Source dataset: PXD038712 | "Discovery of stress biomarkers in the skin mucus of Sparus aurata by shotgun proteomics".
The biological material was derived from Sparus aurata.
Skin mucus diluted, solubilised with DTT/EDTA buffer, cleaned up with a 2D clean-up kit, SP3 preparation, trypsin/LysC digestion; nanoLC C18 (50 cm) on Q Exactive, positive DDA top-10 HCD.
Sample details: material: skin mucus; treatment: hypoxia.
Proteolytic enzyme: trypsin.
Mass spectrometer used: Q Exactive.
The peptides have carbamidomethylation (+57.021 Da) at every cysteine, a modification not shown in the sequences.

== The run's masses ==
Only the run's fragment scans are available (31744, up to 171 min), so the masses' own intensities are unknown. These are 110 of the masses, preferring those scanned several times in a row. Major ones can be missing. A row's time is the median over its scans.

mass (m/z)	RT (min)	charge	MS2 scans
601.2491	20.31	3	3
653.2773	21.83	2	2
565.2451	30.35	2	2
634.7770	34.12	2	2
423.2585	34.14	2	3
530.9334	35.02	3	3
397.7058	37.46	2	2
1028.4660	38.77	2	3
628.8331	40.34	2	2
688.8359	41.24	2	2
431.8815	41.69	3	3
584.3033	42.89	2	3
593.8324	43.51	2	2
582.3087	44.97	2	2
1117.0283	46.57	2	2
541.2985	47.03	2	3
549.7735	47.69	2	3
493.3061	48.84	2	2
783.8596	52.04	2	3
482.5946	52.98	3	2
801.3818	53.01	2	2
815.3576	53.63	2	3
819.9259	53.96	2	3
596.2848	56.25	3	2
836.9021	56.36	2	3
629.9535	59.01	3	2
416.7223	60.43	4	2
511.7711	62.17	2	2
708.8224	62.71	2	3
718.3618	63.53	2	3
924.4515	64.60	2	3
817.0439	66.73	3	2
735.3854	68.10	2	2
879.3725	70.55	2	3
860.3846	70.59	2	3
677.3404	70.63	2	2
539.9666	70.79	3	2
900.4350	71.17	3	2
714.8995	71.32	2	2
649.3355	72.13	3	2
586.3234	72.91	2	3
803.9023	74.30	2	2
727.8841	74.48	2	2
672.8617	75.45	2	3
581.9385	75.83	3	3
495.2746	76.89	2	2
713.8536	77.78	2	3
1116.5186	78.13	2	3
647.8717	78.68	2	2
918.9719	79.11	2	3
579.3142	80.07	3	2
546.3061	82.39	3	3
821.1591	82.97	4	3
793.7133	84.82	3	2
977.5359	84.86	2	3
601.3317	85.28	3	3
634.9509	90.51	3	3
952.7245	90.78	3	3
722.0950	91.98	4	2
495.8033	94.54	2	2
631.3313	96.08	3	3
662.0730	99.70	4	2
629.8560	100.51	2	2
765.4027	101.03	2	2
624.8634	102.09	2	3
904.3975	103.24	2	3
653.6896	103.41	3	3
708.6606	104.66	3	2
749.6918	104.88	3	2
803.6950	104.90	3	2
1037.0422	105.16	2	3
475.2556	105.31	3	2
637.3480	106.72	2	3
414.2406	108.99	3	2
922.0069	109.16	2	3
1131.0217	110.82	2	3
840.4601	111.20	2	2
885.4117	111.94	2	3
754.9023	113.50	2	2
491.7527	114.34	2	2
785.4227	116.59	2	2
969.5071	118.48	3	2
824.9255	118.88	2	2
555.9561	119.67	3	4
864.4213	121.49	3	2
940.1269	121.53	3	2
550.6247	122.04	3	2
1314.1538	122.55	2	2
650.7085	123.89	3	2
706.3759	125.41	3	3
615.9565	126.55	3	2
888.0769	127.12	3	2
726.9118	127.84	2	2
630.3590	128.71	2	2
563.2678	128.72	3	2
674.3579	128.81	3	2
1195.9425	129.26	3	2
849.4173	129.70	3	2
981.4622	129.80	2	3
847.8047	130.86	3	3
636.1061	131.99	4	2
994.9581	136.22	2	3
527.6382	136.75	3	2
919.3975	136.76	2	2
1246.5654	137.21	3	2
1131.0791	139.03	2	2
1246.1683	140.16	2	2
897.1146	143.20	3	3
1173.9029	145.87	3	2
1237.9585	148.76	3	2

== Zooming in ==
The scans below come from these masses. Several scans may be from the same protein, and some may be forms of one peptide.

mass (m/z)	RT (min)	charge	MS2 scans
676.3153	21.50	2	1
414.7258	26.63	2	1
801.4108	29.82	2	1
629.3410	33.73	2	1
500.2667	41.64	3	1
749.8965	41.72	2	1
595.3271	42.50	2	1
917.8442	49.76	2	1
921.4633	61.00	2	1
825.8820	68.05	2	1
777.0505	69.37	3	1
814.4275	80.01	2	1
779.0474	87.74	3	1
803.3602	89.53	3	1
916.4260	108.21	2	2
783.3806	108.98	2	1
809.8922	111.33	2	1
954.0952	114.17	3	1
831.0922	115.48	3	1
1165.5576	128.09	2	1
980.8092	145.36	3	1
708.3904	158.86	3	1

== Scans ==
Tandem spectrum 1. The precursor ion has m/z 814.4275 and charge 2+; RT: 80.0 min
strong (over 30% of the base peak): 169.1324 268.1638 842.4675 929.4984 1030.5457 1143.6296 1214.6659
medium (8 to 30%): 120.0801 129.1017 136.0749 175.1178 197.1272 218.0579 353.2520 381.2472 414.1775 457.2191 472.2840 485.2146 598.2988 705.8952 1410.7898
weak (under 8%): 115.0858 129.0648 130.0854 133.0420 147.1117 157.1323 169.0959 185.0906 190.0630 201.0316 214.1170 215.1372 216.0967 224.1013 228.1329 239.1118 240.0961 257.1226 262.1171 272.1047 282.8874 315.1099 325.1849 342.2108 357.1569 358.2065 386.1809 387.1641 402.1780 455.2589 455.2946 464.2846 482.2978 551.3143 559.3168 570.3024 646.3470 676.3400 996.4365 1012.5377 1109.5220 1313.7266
Annotation: 175.12 [y1+ +R]; 472.28 [y4+ +PIS]; 559.32 [y5+ +S]; 646.35 [y6+ +S]; 842.47 [y8+ +PV]; 929.50 [y9+ +S]; 1030.55 [y10+ +T]; 1143.63 [y11+ +I]; 1214.67 [y12+ +A]; 1313.73 [y13+ +V]; 1410.79 [y14+ +P]; 705.90 [y14++]; 218.06 [b2+ +GC]; 315.11 [b3+ +P]; 414.18 [b4+ +V]; 485.21 [b5+ +A]; 598.30 [b6+ +I]; 358.21 [y3-NH3+]; 455.26 [y4-NH3+]; 1012.54 [y10-H2O+]; 190.06 [a2+]; 386.18 [a4+]; 457.22 [a5+]; 570.30 [a6+]; 169.13 [internal PV-CO]; 185.09 [internal SP]; 197.13 [internal PV]; 215.14 [internal IT]; 268.16 [internal PVA]; 357.16 [internal CPV]; 381.25 [internal PVAI]; 482.30 [internal PVAIT]; 133.04 [Imm-C(cam)]
Proposed peptide: GCPVAITSPVSSPISR
Certainty: 99%

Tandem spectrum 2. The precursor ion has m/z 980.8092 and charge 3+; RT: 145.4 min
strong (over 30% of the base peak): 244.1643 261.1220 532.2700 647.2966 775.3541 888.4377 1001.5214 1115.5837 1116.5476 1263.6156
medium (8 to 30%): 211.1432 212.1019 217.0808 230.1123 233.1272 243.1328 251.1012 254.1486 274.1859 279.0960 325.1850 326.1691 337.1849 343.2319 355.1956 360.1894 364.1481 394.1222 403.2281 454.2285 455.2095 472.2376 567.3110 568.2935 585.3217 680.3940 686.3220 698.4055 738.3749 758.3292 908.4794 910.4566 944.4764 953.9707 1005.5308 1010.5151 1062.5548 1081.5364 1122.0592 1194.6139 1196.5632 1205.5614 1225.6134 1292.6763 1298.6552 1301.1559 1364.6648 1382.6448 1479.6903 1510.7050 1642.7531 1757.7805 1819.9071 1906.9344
Annotation: 274.19 [y2+ +VR]; 403.23 [y3+ +E]; 532.27 [y4+ +E]; 647.30 [y5+ +D]; 775.35 [y6+ +Q]; 888.44 [y7+ +L]; 1001.52 [y8+ +I]; 1116.55 [y9+ +D]; 1263.62 [y10+ +F]; 1364.66 [y11+ +T]; 1479.69 [y12+ +D]; 1642.75 [y13+ +Y]; 1757.78 [y14+ +D]; 230.11 [b2+ +QT]; 472.24 [b4+ +LE]; 585.32 [b5+ +I]; 698.41 [b6+ +L]; 1298.66 [b12+]; 758.33 [y6-NH3+]; 212.10 [b2-H2O+]; 325.19 [b3-H2O+]; 326.17 [b3-NH3+]; 454.23 [b4-H2O+]; 455.21 [b4-NH3+]; 567.31 [b5-H2O+]; 568.29 [b5-NH3+]; 680.39 [b6-H2O+]; 908.48 [b8-H2O+]; 1010.52 [b9-NH3+]; 217.08 [internal DT]; 243.13 [internal LE]; 251.10 [internal DY-CO]; 279.10 [internal DY]; 364.15 [internal DTF]; 394.12 [internal DYD]
Proposed peptide: QTLEILNNTGVDYDTFDILQDEEVR
Certainty: 99%

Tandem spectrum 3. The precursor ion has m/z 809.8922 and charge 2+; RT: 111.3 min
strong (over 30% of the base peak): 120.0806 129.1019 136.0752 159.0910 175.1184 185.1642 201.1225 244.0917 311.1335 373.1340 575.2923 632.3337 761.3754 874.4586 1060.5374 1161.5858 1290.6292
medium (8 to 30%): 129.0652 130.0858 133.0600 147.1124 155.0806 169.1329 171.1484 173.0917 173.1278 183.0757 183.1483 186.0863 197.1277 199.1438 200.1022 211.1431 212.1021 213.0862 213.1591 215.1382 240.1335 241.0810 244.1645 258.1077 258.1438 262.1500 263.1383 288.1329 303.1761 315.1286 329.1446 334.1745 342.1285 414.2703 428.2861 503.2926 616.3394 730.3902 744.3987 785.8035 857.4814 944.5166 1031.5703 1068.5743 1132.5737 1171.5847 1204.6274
Annotation: 175.12 [y1+ +R]; 262.15 [y2+ +S]; 503.29 [y4+ +QL]; 632.33 [y5+ +E]; 761.38 [y6+ +E]; 874.46 [y7+ +L]; 1060.54 [y8+ +W]; 1161.59 [y9+ +T]; 1290.63 [y10+ +E]; 329.14 [b3+ +EAQ]; 183.08 [b2-H2O+]; 311.13 [b3-H2O+]; 173.09 [a2+]; 159.09 [Imm-W]
Proposed peptide: EAQETWLEEQLSR
Certainty: 99%

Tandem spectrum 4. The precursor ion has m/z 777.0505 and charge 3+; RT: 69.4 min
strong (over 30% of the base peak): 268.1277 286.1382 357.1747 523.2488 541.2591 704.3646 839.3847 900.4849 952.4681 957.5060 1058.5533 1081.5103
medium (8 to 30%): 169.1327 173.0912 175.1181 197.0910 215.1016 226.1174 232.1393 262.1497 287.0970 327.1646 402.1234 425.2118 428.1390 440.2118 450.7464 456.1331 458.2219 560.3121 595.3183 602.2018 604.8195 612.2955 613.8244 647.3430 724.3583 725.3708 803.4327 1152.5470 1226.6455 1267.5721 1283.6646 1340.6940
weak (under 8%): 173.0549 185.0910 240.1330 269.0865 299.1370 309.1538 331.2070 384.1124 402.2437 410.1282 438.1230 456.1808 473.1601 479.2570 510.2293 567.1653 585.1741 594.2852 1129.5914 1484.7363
Annotation: 175.12 [y1+ +R]; 232.14 [y2+ +G]; 331.21 [y3+ +V]; 402.24 [y4+ +A]; 560.31 [y6+ +GT]; 647.34 [y7+ +S]; 704.36 [y8+ +G]; 803.43 [y9+ +V]; 900.48 [y10+ +P]; 450.75 [y10++]; 957.51 [y11+ +G]; 479.26 [y11++]; 1058.55 [y12+ +T]; 1129.59 [y13+ +A]; 1226.65 [y14+ +P]; 613.82 [y14++]; 1283.66 [y15+ +G]; 1340.69 [y16+ +G]; 1484.74 [y18+ +GS]; 215.10 [b2+ +(+42.01)-AT]; 286.14 [b3+ +A]; 357.17 [b4+ +A]; 458.22 [b5+ +T]; 604.82 [y14-H2O++]; 197.09 [b2-H2O+]; 268.13 [b3-H2O+]; 440.21 [b5-H2O+]; 541.26 [b6-H2O+]; 612.30 [b7-H2O+]; 173.09 [internal TA]; 226.12 [internal GPA]; 327.16 [internal GPAT]
Proposed peptide: (+42.01)-ATAATTAGGTGSGGPATGPVGSGTAVGR
Certainty: 99%

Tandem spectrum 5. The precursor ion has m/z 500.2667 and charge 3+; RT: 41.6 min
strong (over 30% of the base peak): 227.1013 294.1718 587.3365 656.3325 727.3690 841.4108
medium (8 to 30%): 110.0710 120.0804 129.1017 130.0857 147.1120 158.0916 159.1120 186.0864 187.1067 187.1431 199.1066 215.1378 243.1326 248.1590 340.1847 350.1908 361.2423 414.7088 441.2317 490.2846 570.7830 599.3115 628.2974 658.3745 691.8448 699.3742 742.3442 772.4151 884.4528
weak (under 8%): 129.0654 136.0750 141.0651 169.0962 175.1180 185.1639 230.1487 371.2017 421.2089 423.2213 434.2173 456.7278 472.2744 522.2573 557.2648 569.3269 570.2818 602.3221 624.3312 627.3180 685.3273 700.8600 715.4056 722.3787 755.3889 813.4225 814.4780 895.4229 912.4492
Annotation: 147.11 [y1+ +K]; 248.16 [y2+ +T]; 361.24 [y3+ +L]; 490.28 [y4+ +E]; 587.34 [y5+ +P]; 294.17 [y5++]; 658.37 [y6+ +A]; 772.42 [y7+ +N]; 371.20 [b3+ +VDR]; 599.31 [b5+ +LD]; 656.33 [b6+ +G]; 727.37 [b7+ +A]; 841.41 [b8+ +N]; 421.21 [b8++]; 912.45 [b9+ +A]; 456.73 [b9++]; 129.10 [y1-H2O+]; 130.09 [y1-NH3+]; 230.15 [y2-H2O+]; 472.27 [y4-H2O+]; 569.33 [y5-H2O+]; 755.39 [y7-NH3+]; 691.84 [y13-NH3++]; 895.42 [b9-NH3+]; 187.11 [a2+]; 699.37 [a7+]; 813.42 [a8+]; 884.45 [a9+]; 129.07 [internal GA]; 158.09 [internal AN-CO]; 169.10 [internal AP]; 186.09 [internal AN]; 187.14 [internal LT-CO]; 199.11 [internal PE-CO]; 215.14 [internal LT]; 227.10 [internal PE]; 243.13 [internal EL]; 340.18 [internal PEL]; 441.23 [internal PELT]
Proposed peptide: VDRLDGANAPELTK
Certainty: 99%

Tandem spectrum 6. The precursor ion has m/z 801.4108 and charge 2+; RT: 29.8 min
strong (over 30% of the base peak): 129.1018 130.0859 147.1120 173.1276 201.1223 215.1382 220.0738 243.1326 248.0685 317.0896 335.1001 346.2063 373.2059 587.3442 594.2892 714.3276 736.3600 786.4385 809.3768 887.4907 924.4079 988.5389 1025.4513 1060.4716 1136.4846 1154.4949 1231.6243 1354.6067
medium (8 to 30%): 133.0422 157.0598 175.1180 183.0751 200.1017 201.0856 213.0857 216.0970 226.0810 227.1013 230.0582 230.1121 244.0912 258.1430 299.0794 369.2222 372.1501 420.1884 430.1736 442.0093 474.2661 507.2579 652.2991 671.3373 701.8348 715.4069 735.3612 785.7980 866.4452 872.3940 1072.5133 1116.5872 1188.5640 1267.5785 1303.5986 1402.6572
Annotation: 147.11 [y1+ +K]; 346.21 [y3+ +AQ]; 474.27 [y4+ +Q]; 587.34 [y5+ +L]; 715.41 [y6+ +Q]; 786.44 [y7+ +A]; 887.49 [y8+ +T]; 988.54 [y9+ +T]; 1116.59 [y10+ +Q]; 1231.62 [y11+ +D]; 243.13 [b2+ +LE]; 129.10 [y1-H2O+]; 130.09 [y1-NH3+]; 258.14 [y2-NH3+]; 671.34 [y12-H2O++]; 736.36 [y13-NH3++]; 215.14 [a2+]; 372.15 [internal QDQ]
Proposed peptide: LEQDQTTAQLQAQK
Certainty: 99%

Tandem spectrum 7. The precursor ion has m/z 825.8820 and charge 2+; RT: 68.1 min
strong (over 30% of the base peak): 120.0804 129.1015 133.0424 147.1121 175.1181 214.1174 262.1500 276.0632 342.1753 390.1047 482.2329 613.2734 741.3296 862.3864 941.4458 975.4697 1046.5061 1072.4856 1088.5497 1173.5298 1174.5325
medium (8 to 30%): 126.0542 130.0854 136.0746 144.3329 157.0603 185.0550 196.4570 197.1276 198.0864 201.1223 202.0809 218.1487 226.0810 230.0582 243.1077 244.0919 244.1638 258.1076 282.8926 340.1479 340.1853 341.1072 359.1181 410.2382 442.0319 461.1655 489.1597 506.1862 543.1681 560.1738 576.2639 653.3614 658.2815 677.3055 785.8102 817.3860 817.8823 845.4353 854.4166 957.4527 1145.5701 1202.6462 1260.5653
Annotation: 147.11 [y1+ +K]; 218.15 [y2+ +A]; 576.26 [y5+ +NED]; 677.31 [y6+ +T]; 862.39 [y8+ +GQ]; 975.47 [y9+ +L]; 1046.51 [y10+ +A]; 1145.57 [y11+ +V]; 244.09 [b2+ +QD]; 359.12 [b3+ +D]; 506.19 [b4+ +F]; 129.10 [y1-H2O+]; 130.09 [y1-NH3+]; 201.12 [y2-NH3+]; 957.45 [y9-H2O+]; 226.08 [b2-H2O+]; 341.11 [b3-H2O+]; 489.16 [b4-NH3+]; 658.28 [b6-H2O+]; 120.08 [Imm-F]
Proposed peptide: QDDFVALGQTNEDAK
Certainty: 99%

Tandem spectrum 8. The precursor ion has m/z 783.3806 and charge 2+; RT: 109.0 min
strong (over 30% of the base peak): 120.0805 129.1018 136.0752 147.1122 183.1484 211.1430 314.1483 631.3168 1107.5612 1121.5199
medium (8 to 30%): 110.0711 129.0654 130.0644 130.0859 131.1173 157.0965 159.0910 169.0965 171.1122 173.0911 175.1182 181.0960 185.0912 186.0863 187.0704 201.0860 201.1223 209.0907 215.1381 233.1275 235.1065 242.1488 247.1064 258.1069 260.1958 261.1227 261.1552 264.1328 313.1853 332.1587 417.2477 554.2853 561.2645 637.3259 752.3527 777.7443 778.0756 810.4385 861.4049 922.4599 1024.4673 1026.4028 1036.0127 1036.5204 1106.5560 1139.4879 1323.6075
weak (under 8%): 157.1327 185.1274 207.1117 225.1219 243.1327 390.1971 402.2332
Annotation: 147.11 [y1+ +K]; 261.16 [y3+ +GG]; 631.32 [y6+ +PSW]; 861.40 [y8+ +TE]; 1024.47 [y9+ +Y]; 1121.52 [y10+ +P]; 561.26 [y10++]; 235.11 [b2+ +FS]; 332.16 [b3+ +P]; 129.10 [y1-H2O+]; 130.09 [y1-NH3+]; 314.15 [b3-H2O+]; 207.11 [a2+]; 120.08 [Imm-F]; 136.08 [Imm-Y]; 159.09 [Imm-W]
Proposed peptide: FSPIPYTEPSWGGK
Certainty: 90%

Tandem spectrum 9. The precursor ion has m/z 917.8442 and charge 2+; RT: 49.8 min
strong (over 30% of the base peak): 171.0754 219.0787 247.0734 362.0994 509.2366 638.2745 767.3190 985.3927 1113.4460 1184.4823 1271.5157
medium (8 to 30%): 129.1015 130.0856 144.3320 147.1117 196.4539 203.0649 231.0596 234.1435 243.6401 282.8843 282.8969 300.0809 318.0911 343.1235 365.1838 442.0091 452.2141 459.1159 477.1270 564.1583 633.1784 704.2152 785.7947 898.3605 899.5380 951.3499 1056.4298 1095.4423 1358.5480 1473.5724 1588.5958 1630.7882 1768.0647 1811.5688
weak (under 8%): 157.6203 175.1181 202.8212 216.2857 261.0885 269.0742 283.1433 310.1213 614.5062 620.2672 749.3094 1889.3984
Annotation: 147.11 [y1+ +K]; 234.14 [y2+ +S]; 365.18 [y3+ +M]; 452.21 [y4+ +S]; 509.24 [y5+ +G]; 638.27 [y6+ +E]; 767.32 [y7+ +E]; 898.36 [y8+ +M]; 985.39 [y9+ +S]; 1056.43 [y10+ +A]; 1113.45 [y11+ +G]; 1184.48 [y12+ +A]; 1271.52 [y13+ +S]; 1358.55 [y14+ +S]; 1473.57 [y15+ +D]; 1588.60 [y16+ +D]; 247.07 [b2+ +DM]; 362.10 [b3+ +D]; 477.13 [b4+ +D]; 564.16 [b5+ +S]; 129.10 [y1-H2O+]; 130.09 [y1-NH3+]; 620.27 [y6-H2O+]; 749.31 [y7-H2O+]; 1095.44 [y11-H2O+]; 785.79 [y16-H2O++]; 459.12 [b4-H2O+]; 633.18 [b6-H2O+]; 704.22 [b7-H2O+]; 219.08 [a2+]; 203.06 [internal DS]; 231.06 [internal DD]; 261.09 [internal ME]; 300.08 [internal DDS-H2O]; 318.09 [internal DDS]
Proposed peptide: DMDDSSAGASMEEGSMSK
Certainty: 99%

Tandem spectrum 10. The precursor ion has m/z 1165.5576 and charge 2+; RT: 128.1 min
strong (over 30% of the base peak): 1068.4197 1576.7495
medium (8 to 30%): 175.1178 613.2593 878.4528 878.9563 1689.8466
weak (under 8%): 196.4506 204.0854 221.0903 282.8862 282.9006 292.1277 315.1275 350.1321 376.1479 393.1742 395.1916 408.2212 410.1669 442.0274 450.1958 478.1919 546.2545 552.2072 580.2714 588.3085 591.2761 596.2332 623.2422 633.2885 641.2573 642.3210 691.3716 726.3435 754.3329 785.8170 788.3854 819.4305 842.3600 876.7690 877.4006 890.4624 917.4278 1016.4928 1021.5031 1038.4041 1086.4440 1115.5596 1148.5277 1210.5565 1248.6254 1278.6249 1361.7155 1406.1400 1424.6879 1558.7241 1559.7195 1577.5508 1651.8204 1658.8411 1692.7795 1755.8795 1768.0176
Annotation: 175.12 [y1+ +R]; 588.31 [y5+]; 788.39 [y7+ +AE]; 917.43 [y8+ +E]; 1016.49 [y9+ +V]; 1115.56 [y10+ +V]; 1278.62 [y11+ +Y]; 1576.75 [y14+ +PSN]; 1689.85 [y15+ +I]; 221.09 [b2+ +YG]; 292.13 [b3+ +A]; 478.19 [b5+ +EG]; 641.26 [b6+ +Y]; 754.33 [b7+ +I]; 1558.72 [y14-H2O+]; 1559.72 [y14-NH3+]; 623.24 [b6-H2O+]; 450.20 [a5+]; 613.26 [a6+]; 726.34 [a7+]; 315.13 [internal AEN]; 350.13 [internal EGY]
Proposed peptide: YGAEGYIPSNYVVEAENGLER
Certainty: 90%

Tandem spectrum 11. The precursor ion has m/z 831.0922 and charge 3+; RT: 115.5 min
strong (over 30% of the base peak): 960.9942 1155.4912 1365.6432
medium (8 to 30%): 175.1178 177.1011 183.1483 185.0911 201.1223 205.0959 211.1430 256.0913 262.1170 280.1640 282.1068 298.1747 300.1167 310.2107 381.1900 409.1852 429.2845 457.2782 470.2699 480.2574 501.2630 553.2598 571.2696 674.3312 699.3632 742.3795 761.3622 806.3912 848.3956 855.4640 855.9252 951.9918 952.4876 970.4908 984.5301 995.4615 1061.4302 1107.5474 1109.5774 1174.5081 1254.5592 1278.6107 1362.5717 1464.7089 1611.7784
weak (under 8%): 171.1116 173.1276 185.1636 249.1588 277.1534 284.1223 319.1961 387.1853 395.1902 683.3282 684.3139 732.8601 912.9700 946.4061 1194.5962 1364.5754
Annotation: 175.12 [y1+ +R]; 470.27 [y4+ +PTP]; 742.38 [y7+ +GNT]; 855.46 [y8+ +L]; 970.49 [y9+ +D]; 1107.55 [y10+ +H]; 1278.61 [y12+ +GN]; 1365.64 [y13+ +S]; 683.33 [y13++]; 1464.71 [y14+ +V]; 732.86 [y14++]; 1611.78 [y15+ +F]; 806.39 [y15++]; 855.93 [y16++ +V]; 960.99 [y18++ +PL]; 1109.58 [y21++ +PSI]; 571.27 [b6+]; 277.15 [y5-H2O++]; 952.49 [y9-H2O+]; 951.99 [y18-H2O++]; 256.09 [b3-H2O+]; 553.26 [b6-H2O+]; 171.11 [internal LG]; 173.13 [internal SI-CO]; 183.15 [internal IP-CO]; 185.09 [internal PS]; 201.12 [internal SI]; 211.14 [internal IP]; 280.16 [internal PSI-H2O]; 282.11 [internal DPS-H2O]; 298.17 [internal PSI]; 300.12 [internal DPS]; 310.21 [internal PLV]; 457.28 [internal PLVF]
Proposed peptide: GTDPSIPLVFVSGNHDLGNTPTPR
Certainty: 99%
Apparently also in the isolation window: GFGFVCFSSPEEATK/2 at m/z 831.88, with 205.10 [b2+]; 262.12 [b3+]; 319.20 [y3+]; 409.19 [b4+]; 674.33 [y6+]; 761.36 [y7+]; 848.40 [y8+]; 995.46 [y9+]; 1155.49 [y10+]; 1254.56 [y11+]

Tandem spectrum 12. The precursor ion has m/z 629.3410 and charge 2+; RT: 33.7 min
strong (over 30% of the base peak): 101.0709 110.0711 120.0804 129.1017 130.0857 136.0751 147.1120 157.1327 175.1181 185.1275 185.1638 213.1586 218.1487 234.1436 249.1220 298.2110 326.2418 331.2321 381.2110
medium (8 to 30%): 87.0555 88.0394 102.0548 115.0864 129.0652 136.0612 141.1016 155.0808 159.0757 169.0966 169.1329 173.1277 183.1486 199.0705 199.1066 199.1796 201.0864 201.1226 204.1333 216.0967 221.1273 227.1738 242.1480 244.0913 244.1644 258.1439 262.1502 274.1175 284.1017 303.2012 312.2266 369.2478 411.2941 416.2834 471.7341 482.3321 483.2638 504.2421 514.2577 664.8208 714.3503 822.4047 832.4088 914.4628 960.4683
Annotation: 147.11 [y1+ +K]; 504.24 [y4+ +NQD]; 832.41 [y7+ +TVQ]; 960.47 [y8+ +Q]; 185.13 [b2+ +AI]; 298.21 [b3+ +I]; 129.10 [y1-H2O+]; 130.09 [y1-NH3+]; 471.73 [y8-H2O++]; 157.13 [a2+]; 87.06 [Imm-N]; 88.04 [Imm-D]; 101.07 [Imm-Q]
Proposed peptide: AIIQTVQNQDK
Certainty: 99%

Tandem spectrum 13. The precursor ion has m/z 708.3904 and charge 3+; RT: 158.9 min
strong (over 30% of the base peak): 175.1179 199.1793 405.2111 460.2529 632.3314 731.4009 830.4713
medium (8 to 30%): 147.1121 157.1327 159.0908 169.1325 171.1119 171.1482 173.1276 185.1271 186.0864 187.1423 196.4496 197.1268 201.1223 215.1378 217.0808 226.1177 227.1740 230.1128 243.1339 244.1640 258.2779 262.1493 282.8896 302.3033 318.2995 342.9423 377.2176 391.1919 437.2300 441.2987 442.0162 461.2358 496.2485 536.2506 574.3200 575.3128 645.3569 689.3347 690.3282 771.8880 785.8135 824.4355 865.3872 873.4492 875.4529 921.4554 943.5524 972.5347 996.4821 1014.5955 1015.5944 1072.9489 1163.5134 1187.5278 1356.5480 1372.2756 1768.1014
Annotation: 175.12 [y1+ +R]; 262.15 [y2+ +S]; 391.19 [y3+ +E]; 575.31 [y5+ +AL]; 632.33 [y6+ +G]; 731.40 [y7+ +V]; 830.47 [y8+ +V]; 943.55 [y9+ +I]; 1014.60 [y10+ +A]; 405.21 [b4+]; 536.25 [b5+ +M]; 996.48 [b9+]; 865.39 [b8-H2O+]; 377.22 [a4+]; 461.24 [internal PSYL]; 574.32 [internal PSYLI]; 645.36 [internal PSYLIA]
Proposed peptide: (-17.03)-QPVPMPSYLIAIVVGALESR
Certainty: 99%

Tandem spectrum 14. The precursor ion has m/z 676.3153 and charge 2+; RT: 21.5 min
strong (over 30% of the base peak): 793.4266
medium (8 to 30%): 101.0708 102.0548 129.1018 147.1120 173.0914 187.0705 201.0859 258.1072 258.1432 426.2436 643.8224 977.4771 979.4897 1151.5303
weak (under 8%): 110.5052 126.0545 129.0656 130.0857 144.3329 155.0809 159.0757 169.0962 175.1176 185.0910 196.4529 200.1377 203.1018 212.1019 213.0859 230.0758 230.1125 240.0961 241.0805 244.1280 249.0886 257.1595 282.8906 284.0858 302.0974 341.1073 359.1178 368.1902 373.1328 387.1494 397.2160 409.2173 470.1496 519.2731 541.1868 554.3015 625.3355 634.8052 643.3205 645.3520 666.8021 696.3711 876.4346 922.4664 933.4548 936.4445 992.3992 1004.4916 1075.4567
Annotation: 175.12 [y1+ +R]; 426.24 [y4+ +PGP]; 554.30 [y5+ +Q]; 625.34 [y6+ +A]; 696.37 [y7+ +A]; 793.43 [y8+ +P]; 397.22 [y8++]; 922.47 [y9+ +E]; 979.49 [y10+ +G]; 1151.53 [y12+ +GD]; 201.09 [b2+ +AE]; 258.11 [b3+ +G]; 373.13 [b4+ +D]; 409.22 [y4-NH3+]; 240.10 [b3-H2O+]; 541.19 [b6-H2O+]; 173.09 [a2+]; 230.11 [a3+]; 155.08 [internal PG]; 159.08 [internal EG-CO]; 169.10 [internal PA]; 187.07 [internal EG]; 230.08 [internal GDG]; 284.09 [internal EGD-H2O]; 302.10 [internal EGD]; 359.12 [internal EGDG]; 368.19 [internal PAAQ]; 101.07 [Imm-Q]; 102.05 [Imm-E]
Proposed peptide: AEGDGEPAAQPGPR
Certainty: 99%

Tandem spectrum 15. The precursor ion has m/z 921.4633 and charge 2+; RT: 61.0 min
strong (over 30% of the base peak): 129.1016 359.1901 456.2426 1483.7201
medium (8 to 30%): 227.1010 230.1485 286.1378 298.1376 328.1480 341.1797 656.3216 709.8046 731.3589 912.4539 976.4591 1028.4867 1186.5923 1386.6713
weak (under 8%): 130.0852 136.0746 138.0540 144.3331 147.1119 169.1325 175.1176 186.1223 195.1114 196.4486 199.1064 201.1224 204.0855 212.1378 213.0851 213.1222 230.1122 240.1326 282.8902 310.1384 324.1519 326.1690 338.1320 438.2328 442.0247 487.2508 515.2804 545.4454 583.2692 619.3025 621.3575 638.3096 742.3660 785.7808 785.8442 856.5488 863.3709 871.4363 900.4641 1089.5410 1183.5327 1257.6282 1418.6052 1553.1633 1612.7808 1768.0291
Annotation: 147.11 [y1+ +K]; 863.37 [y7+]; 976.46 [y8+ +L]; 1089.54 [y9+ +I]; 1186.59 [y10+ +P]; 1257.63 [y11+ +A]; 230.15 [b2+ +TK]; 359.19 [b3+ +E]; 456.24 [b4+ +P]; 656.32 [b6+ +EA]; 1386.67 [b12+]; 1483.72 [b13+ +P]; 742.37 [b13++]; 129.10 [y1-H2O+]; 130.09 [y1-NH3+]; 212.14 [b2-H2O+]; 213.12 [b2-NH3+]; 341.18 [b3-H2O+]; 438.23 [b4-H2O+]; 638.31 [b6-H2O+]; 912.45 [parent-H2O++]; 195.11 [internal PP]; 199.11 [internal EP-CO]; 213.09 [internal DP]; 227.10 [internal EP]; 298.14 [internal PEA]; 310.14 [internal DPP]; 621.36 [internal PEAPIL]; 731.36 [internal PILYED]; 136.07 [Imm-Y]
Proposed peptide: TKEPEAPILYEDPPDK
Certainty: 99%

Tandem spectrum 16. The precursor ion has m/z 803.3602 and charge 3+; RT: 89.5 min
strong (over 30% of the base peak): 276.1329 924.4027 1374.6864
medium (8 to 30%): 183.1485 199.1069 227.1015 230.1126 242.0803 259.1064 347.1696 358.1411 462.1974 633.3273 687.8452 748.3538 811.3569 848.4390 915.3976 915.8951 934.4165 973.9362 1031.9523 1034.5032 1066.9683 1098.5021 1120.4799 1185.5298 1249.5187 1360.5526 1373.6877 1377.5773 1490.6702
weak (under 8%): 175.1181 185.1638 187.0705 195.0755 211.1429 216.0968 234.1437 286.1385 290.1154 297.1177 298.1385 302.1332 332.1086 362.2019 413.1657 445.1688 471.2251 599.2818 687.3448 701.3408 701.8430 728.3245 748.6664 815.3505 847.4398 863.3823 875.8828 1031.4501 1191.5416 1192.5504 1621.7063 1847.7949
Annotation: 234.14 [y2+ +SK]; 362.20 [y3+ +Q]; 633.33 [y5+ +RD]; 748.35 [y6+ +D]; 863.38 [y7+ +D]; 934.42 [y8+ +A]; 1120.48 [y10+ +GE]; 1249.52 [y11+ +E]; 1377.58 [y12+ +Q]; 1490.67 [y13+ +L]; 1621.71 [y14+ +M]; 811.36 [y14++]; 875.88 [y15++ +E]; 1847.79 [y16+ +P]; 924.40 [y16++]; 973.94 [y17++ +V]; 1031.45 [y18++ +D]; 1066.97 [y19++ +A]; 276.13 [b2+ +FQ]; 347.17 [b3+ +A]; 462.20 [b4+ +D]; 230.11 [y4-H2O++]; 1360.55 [y12-NH3+]; 915.40 [y16-H2O++]; 915.90 [y16-NH3++]; 259.11 [b2-NH3+]; 445.17 [b4-NH3+]; 187.07 [internal AD]; 199.11 [internal PE-CO]; 216.10 [internal QS]; 227.10 [internal PE]; 286.14 [internal ADV]; 358.14 [internal PEM]; 471.23 [internal PEML]; 599.28 [internal PEMLQ]; 728.32 [internal PEMLQE]; 1031.95 [y18++ iso1]
Proposed peptide: FQADVPEMLQEGEADDRDQSK
Certainty: 99%

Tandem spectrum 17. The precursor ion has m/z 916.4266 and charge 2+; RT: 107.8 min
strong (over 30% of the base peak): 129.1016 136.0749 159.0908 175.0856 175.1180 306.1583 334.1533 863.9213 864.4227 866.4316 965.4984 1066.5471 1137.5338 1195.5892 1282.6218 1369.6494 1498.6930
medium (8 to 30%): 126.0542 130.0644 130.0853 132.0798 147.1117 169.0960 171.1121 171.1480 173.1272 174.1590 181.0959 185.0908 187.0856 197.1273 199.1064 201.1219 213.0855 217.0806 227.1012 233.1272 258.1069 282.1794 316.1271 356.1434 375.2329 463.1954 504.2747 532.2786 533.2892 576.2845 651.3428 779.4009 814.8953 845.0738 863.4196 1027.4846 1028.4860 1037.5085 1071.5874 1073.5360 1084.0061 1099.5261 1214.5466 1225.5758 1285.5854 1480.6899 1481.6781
Annotation: 175.12 [y1+ +R]; 375.23 [y3+ +TV]; 504.27 [y4+ +E]; 651.34 [y5+ +F]; 779.40 [y6+ +Q]; 866.43 [y7+ +S]; 965.50 [y8+ +V]; 1066.55 [y9+ +T]; 1195.59 [y10+ +E]; 1282.62 [y11+ +S]; 1369.65 [y12+ +S]; 1498.69 [y13+ +E]; 334.15 [b2+ +FW]; 463.20 [b3+ +E]; 1480.69 [y13-H2O+]; 1481.68 [y13-NH3+]; 306.16 [a2+]; 173.13 [internal TV-CO]; 201.12 [internal TV]; 217.08 [internal ES]; 316.13 [internal WE]; 159.09 [Imm-W]
Proposed peptide: FWESSETVSQFETVR
Certainty: 99%

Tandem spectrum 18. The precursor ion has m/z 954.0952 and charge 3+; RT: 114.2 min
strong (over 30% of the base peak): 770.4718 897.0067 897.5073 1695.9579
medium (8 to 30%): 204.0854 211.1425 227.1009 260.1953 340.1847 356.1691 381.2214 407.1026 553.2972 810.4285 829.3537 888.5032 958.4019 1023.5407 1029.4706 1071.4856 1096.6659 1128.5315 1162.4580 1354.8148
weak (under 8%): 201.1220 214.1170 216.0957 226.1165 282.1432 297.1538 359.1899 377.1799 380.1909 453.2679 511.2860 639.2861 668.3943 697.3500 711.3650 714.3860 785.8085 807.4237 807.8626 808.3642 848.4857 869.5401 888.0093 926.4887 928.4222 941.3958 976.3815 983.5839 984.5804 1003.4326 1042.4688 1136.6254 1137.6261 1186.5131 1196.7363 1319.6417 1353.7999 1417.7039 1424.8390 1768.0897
Annotation: none
Proposed peptide: no confident match
Seems to contain ions of: IPPSSAGTVLNVPAGATILK/2 at m/z 953.55, with 211.14 [b2+]; 260.20 [y2+]; 553.30 [b6+]; 711.37 [b8+]; 770.47 [y8+]; 869.54 [y9+]; 983.58 [y10+]; 1096.67 [y11+]; 1136.63 [b12+]; 1424.84 [y15+]; 1695.96 [y18+]

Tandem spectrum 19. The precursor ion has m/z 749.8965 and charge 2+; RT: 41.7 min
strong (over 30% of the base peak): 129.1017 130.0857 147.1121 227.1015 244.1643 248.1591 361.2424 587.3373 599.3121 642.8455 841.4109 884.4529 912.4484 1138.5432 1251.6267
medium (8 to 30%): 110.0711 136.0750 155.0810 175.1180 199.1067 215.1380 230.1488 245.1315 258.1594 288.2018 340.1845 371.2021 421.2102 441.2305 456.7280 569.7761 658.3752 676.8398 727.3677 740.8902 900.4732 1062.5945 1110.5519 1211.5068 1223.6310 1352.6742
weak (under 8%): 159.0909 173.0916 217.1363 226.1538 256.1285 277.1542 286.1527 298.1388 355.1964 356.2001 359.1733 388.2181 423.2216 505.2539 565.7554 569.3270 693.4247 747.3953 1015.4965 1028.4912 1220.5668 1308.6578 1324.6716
Same neutral mass as scan 5, in a different charge state and at about the same time. Recurring here: that scan's b8++, b9+, b9++, y1+, y2+, y3+, y5+ and y6+.
Annotation: 147.11 [y1+ +K]; 248.16 [y2+ +T]; 361.24 [y3+ +L]; 587.34 [y5+ +PE]; 658.38 [y6+ +A]; 900.47 [y9+ +GAN]; 1015.50 [y10+ +D]; 642.85 [y12++ +RL]; 371.20 [b3+ +VDR]; 599.31 [b5+ +LD]; 727.37 [b7+ +GA]; 841.41 [b8+ +N]; 421.21 [b8++]; 912.45 [b9+ +A]; 456.73 [b9++]; 505.25 [b10++ +P]; 1138.54 [b11+ +E]; 569.78 [b11++]; 1251.63 [b12+ +L]; 1352.67 [b13+ +T]; 676.84 [b13++]; 129.10 [y1-H2O+]; 130.09 [y1-NH3+]; 230.15 [y2-H2O+]; 569.33 [y5-H2O+]; 884.45 [a9+]; 1110.55 [a11+]; 1223.63 [a12+]; 1324.67 [a13+]; 740.89 [parent-H2O++]; 199.11 [internal PE-CO]; 215.14 [internal LT]; 227.10 [internal PE]; 298.14 [internal APE]; 340.18 [internal PEL]; 441.23 [internal PELT]
Proposed peptide: VDRLDGANAPELTK
Certainty: 99%

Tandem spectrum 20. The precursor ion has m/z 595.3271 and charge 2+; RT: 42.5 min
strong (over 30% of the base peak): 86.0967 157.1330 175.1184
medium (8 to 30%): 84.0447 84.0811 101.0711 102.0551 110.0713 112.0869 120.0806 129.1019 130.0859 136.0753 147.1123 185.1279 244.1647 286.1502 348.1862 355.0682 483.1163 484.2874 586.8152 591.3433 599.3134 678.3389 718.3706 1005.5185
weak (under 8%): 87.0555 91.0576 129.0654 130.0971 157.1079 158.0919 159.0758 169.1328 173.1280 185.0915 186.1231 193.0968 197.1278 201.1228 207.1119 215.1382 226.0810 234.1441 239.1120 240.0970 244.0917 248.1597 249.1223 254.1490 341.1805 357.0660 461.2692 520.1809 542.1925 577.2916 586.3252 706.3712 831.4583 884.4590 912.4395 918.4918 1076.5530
Annotation: 147.11 [y1+ +K]; 234.14 [y2+ +S]; 348.19 [y3+ +N]; 461.27 [y4+ +L]; 718.37 [y6+ +EQ]; 831.46 [y7+ +I]; 918.49 [y8+ +S]; 1005.52 [y9+ +S]; 1076.55 [y10+ +A]; 185.13 [b2+ +LA]; 129.10 [y1-H2O+]; 130.09 [y1-NH3+]; 254.15 [b3-H2O+]; 341.18 [b4-H2O+]; 157.13 [a2+]; 244.16 [a3+]; 586.82 [parent-NH3++]; 159.08 [internal AS]; 173.13 [internal SI-CO]; 201.12 [internal SI]; 84.04 [Imm-E-H2O]; 84.08 [Imm-K-NH3]; 86.10 [Imm-L/I]; 87.06 [Imm-N]; 101.07 [Imm-Q]; 102.06 [Imm-E]
Proposed peptide: LASSIEQLNSK
Certainty: 99%

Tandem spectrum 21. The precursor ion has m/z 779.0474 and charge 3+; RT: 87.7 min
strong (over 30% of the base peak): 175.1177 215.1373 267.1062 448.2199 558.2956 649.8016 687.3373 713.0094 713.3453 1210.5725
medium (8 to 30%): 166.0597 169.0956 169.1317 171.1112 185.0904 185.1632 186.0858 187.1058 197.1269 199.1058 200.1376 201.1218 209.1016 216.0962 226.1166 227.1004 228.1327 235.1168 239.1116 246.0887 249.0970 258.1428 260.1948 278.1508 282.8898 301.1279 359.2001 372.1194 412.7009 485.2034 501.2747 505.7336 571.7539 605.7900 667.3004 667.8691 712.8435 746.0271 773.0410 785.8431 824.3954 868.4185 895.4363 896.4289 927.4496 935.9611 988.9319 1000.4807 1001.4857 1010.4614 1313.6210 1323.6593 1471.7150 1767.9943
Annotation: 175.12 [y1+ +R]; 359.20 [y3+ +PS]; 501.27 [y5+ +AA]; 558.30 [y6+ +G]; 687.34 [y7+ +E]; 824.40 [y8+ +H]; 412.70 [y8++]; 895.44 [y9+ +A]; 448.22 [y9++]; 1010.46 [y10+ +D]; 505.73 [y10++]; 1210.57 [y12+ +SL]; 605.79 [y12++]; 1323.66 [y13+ +I]; 935.96 [y18++]; 1000.48 [y19++ +E]; 713.01 [y20+++ +H]; 199.11 [b2+ +TP]; 927.45 [y18-NH3++]; 171.11 [a2+]; 773.04 [parent-H2O+++]; 713.35 [y20+++ iso1]
Proposed peptide: TPHEGTIEFISLDAHEGAAPSR
Certainty: 99%

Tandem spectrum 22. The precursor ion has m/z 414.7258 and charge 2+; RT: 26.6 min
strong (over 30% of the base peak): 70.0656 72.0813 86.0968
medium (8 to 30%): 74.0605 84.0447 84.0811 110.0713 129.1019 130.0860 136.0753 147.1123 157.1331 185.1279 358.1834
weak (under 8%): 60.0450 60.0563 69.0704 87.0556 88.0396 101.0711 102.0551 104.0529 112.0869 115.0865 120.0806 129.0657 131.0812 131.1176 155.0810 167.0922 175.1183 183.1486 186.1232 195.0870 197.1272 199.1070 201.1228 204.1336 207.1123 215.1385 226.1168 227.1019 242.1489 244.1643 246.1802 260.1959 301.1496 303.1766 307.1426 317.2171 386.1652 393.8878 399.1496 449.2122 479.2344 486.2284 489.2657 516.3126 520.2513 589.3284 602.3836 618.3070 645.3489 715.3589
Annotation: 147.11 [y1+ +K]; 204.13 [y2+ +G]; 317.22 [y3+ +L]; 489.27 [y5+ +GD]; 618.31 [y6+ +E]; 715.36 [y7+ +P]; 358.18 [y7++]; 129.10 [y1-H2O+]; 130.09 [y1-NH3+]; 186.12 [y2-H2O+]; 183.15 [a2+]; 199.11 [internal PE-CO]; 227.10 [internal PE]; 399.15 [internal PEGD]; 70.07 [Imm-P]; 84.04 [Imm-E-H2O]; 84.08 [Imm-K-NH3]; 86.10 [Imm-L/I]; 88.04 [Imm-D]; 102.06 [Imm-E]
Proposed peptide: IPEGDLGK
Certainty: 99%

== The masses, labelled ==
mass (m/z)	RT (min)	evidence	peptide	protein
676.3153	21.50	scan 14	AEGDGEPAAQPGPR	slc4a1ap
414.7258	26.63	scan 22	IPEGDLGK	EIF5A
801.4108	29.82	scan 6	LEQDQTTAQLQAQK	DST
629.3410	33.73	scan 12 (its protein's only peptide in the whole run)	AIIQTVQNQDK	CHUK (rests on one peptide)
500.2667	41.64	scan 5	VDRLDGANAPELTK	GLRX3
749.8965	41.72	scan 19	VDRLDGANAPELTK	GLRX3
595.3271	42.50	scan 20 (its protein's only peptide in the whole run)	LASSIEQLNSK	THAP12 (rests on one peptide)
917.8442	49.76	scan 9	DMDDSSAGASMEEGSMSK	smarcc1a
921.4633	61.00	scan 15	TKEPEAPILYEDPPDK	APEX1
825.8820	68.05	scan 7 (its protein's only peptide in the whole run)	QDDFVALGQTNEDAK	Serine/arginine-rich splicing factor 3-like (A0A671XJF3) (rests on one peptide)
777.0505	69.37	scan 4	(+42.01)-ATAATTAGGTGSGGPATGPVGSGTAVGR	smarcc1a
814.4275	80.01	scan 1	GCPVAITSPVSSPISR	vrk3
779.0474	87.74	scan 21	TPHEGTIEFISLDAHEGAAPSR	vrk3
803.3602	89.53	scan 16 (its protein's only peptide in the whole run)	FQADVPEMLQEGEADDRDQSK	MTA3 (rests on one peptide)
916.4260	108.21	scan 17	FWESSETVSQFETVR	smarcc1a
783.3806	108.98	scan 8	FSPIPYTEPSWGGK	slc4a1ap
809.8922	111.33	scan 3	EAQETWLEEQLSR	cpped1
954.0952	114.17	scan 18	unlabelled	-
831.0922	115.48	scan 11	GTDPSIPLVFVSGNHDLGNTPTPR	cpped1
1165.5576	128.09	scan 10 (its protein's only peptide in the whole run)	YGAEGYIPSNYVVEAENGLER	BTK (rests on one peptide)
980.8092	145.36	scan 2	QTLEILNNTGVDYDTFDILQDEEVR	GLRX3
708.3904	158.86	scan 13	(-17.03)-QPVPMPSYLIAIVVGALESR	LTA4H

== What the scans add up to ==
- Scans 1 and 21: 2 peptides of VRK serine/threonine kinase 3 (vrk3, A0A671YKY3). These scans cover residues 204-219 and 434-455 of its 566 residues.
- Scans 2, 5 and 19: 2 peptides of Glutaredoxin 3 (GLRX3, A0A671W679). These scans cover residues 17-30 and 75-99 of its 156 residues.
- Scans 3 and 11: 2 peptides of Serine/threonine-protein phosphatase CPPED1 (cpped1, A0A671V3D7). These scans cover residues 112-135 and 177-189 of its 313 residues.
- Scans 4, 9 and 17: 3 peptides of SWI/SNF related, matrix associated, actin dependent regulator of chromatin subfamily c member 2 (smarcc1a, A0A671UVZ3). These scans cover residues 2-29, 39-53 and 368-385 of its 1138 residues.
- Scans 8 and 14: 2 peptides of Solute carrier family 4 member 1 adaptor protein (slc4a1ap, A0A671XXQ1). These scans cover residues 142-155 and 748-761 of its 812 residues.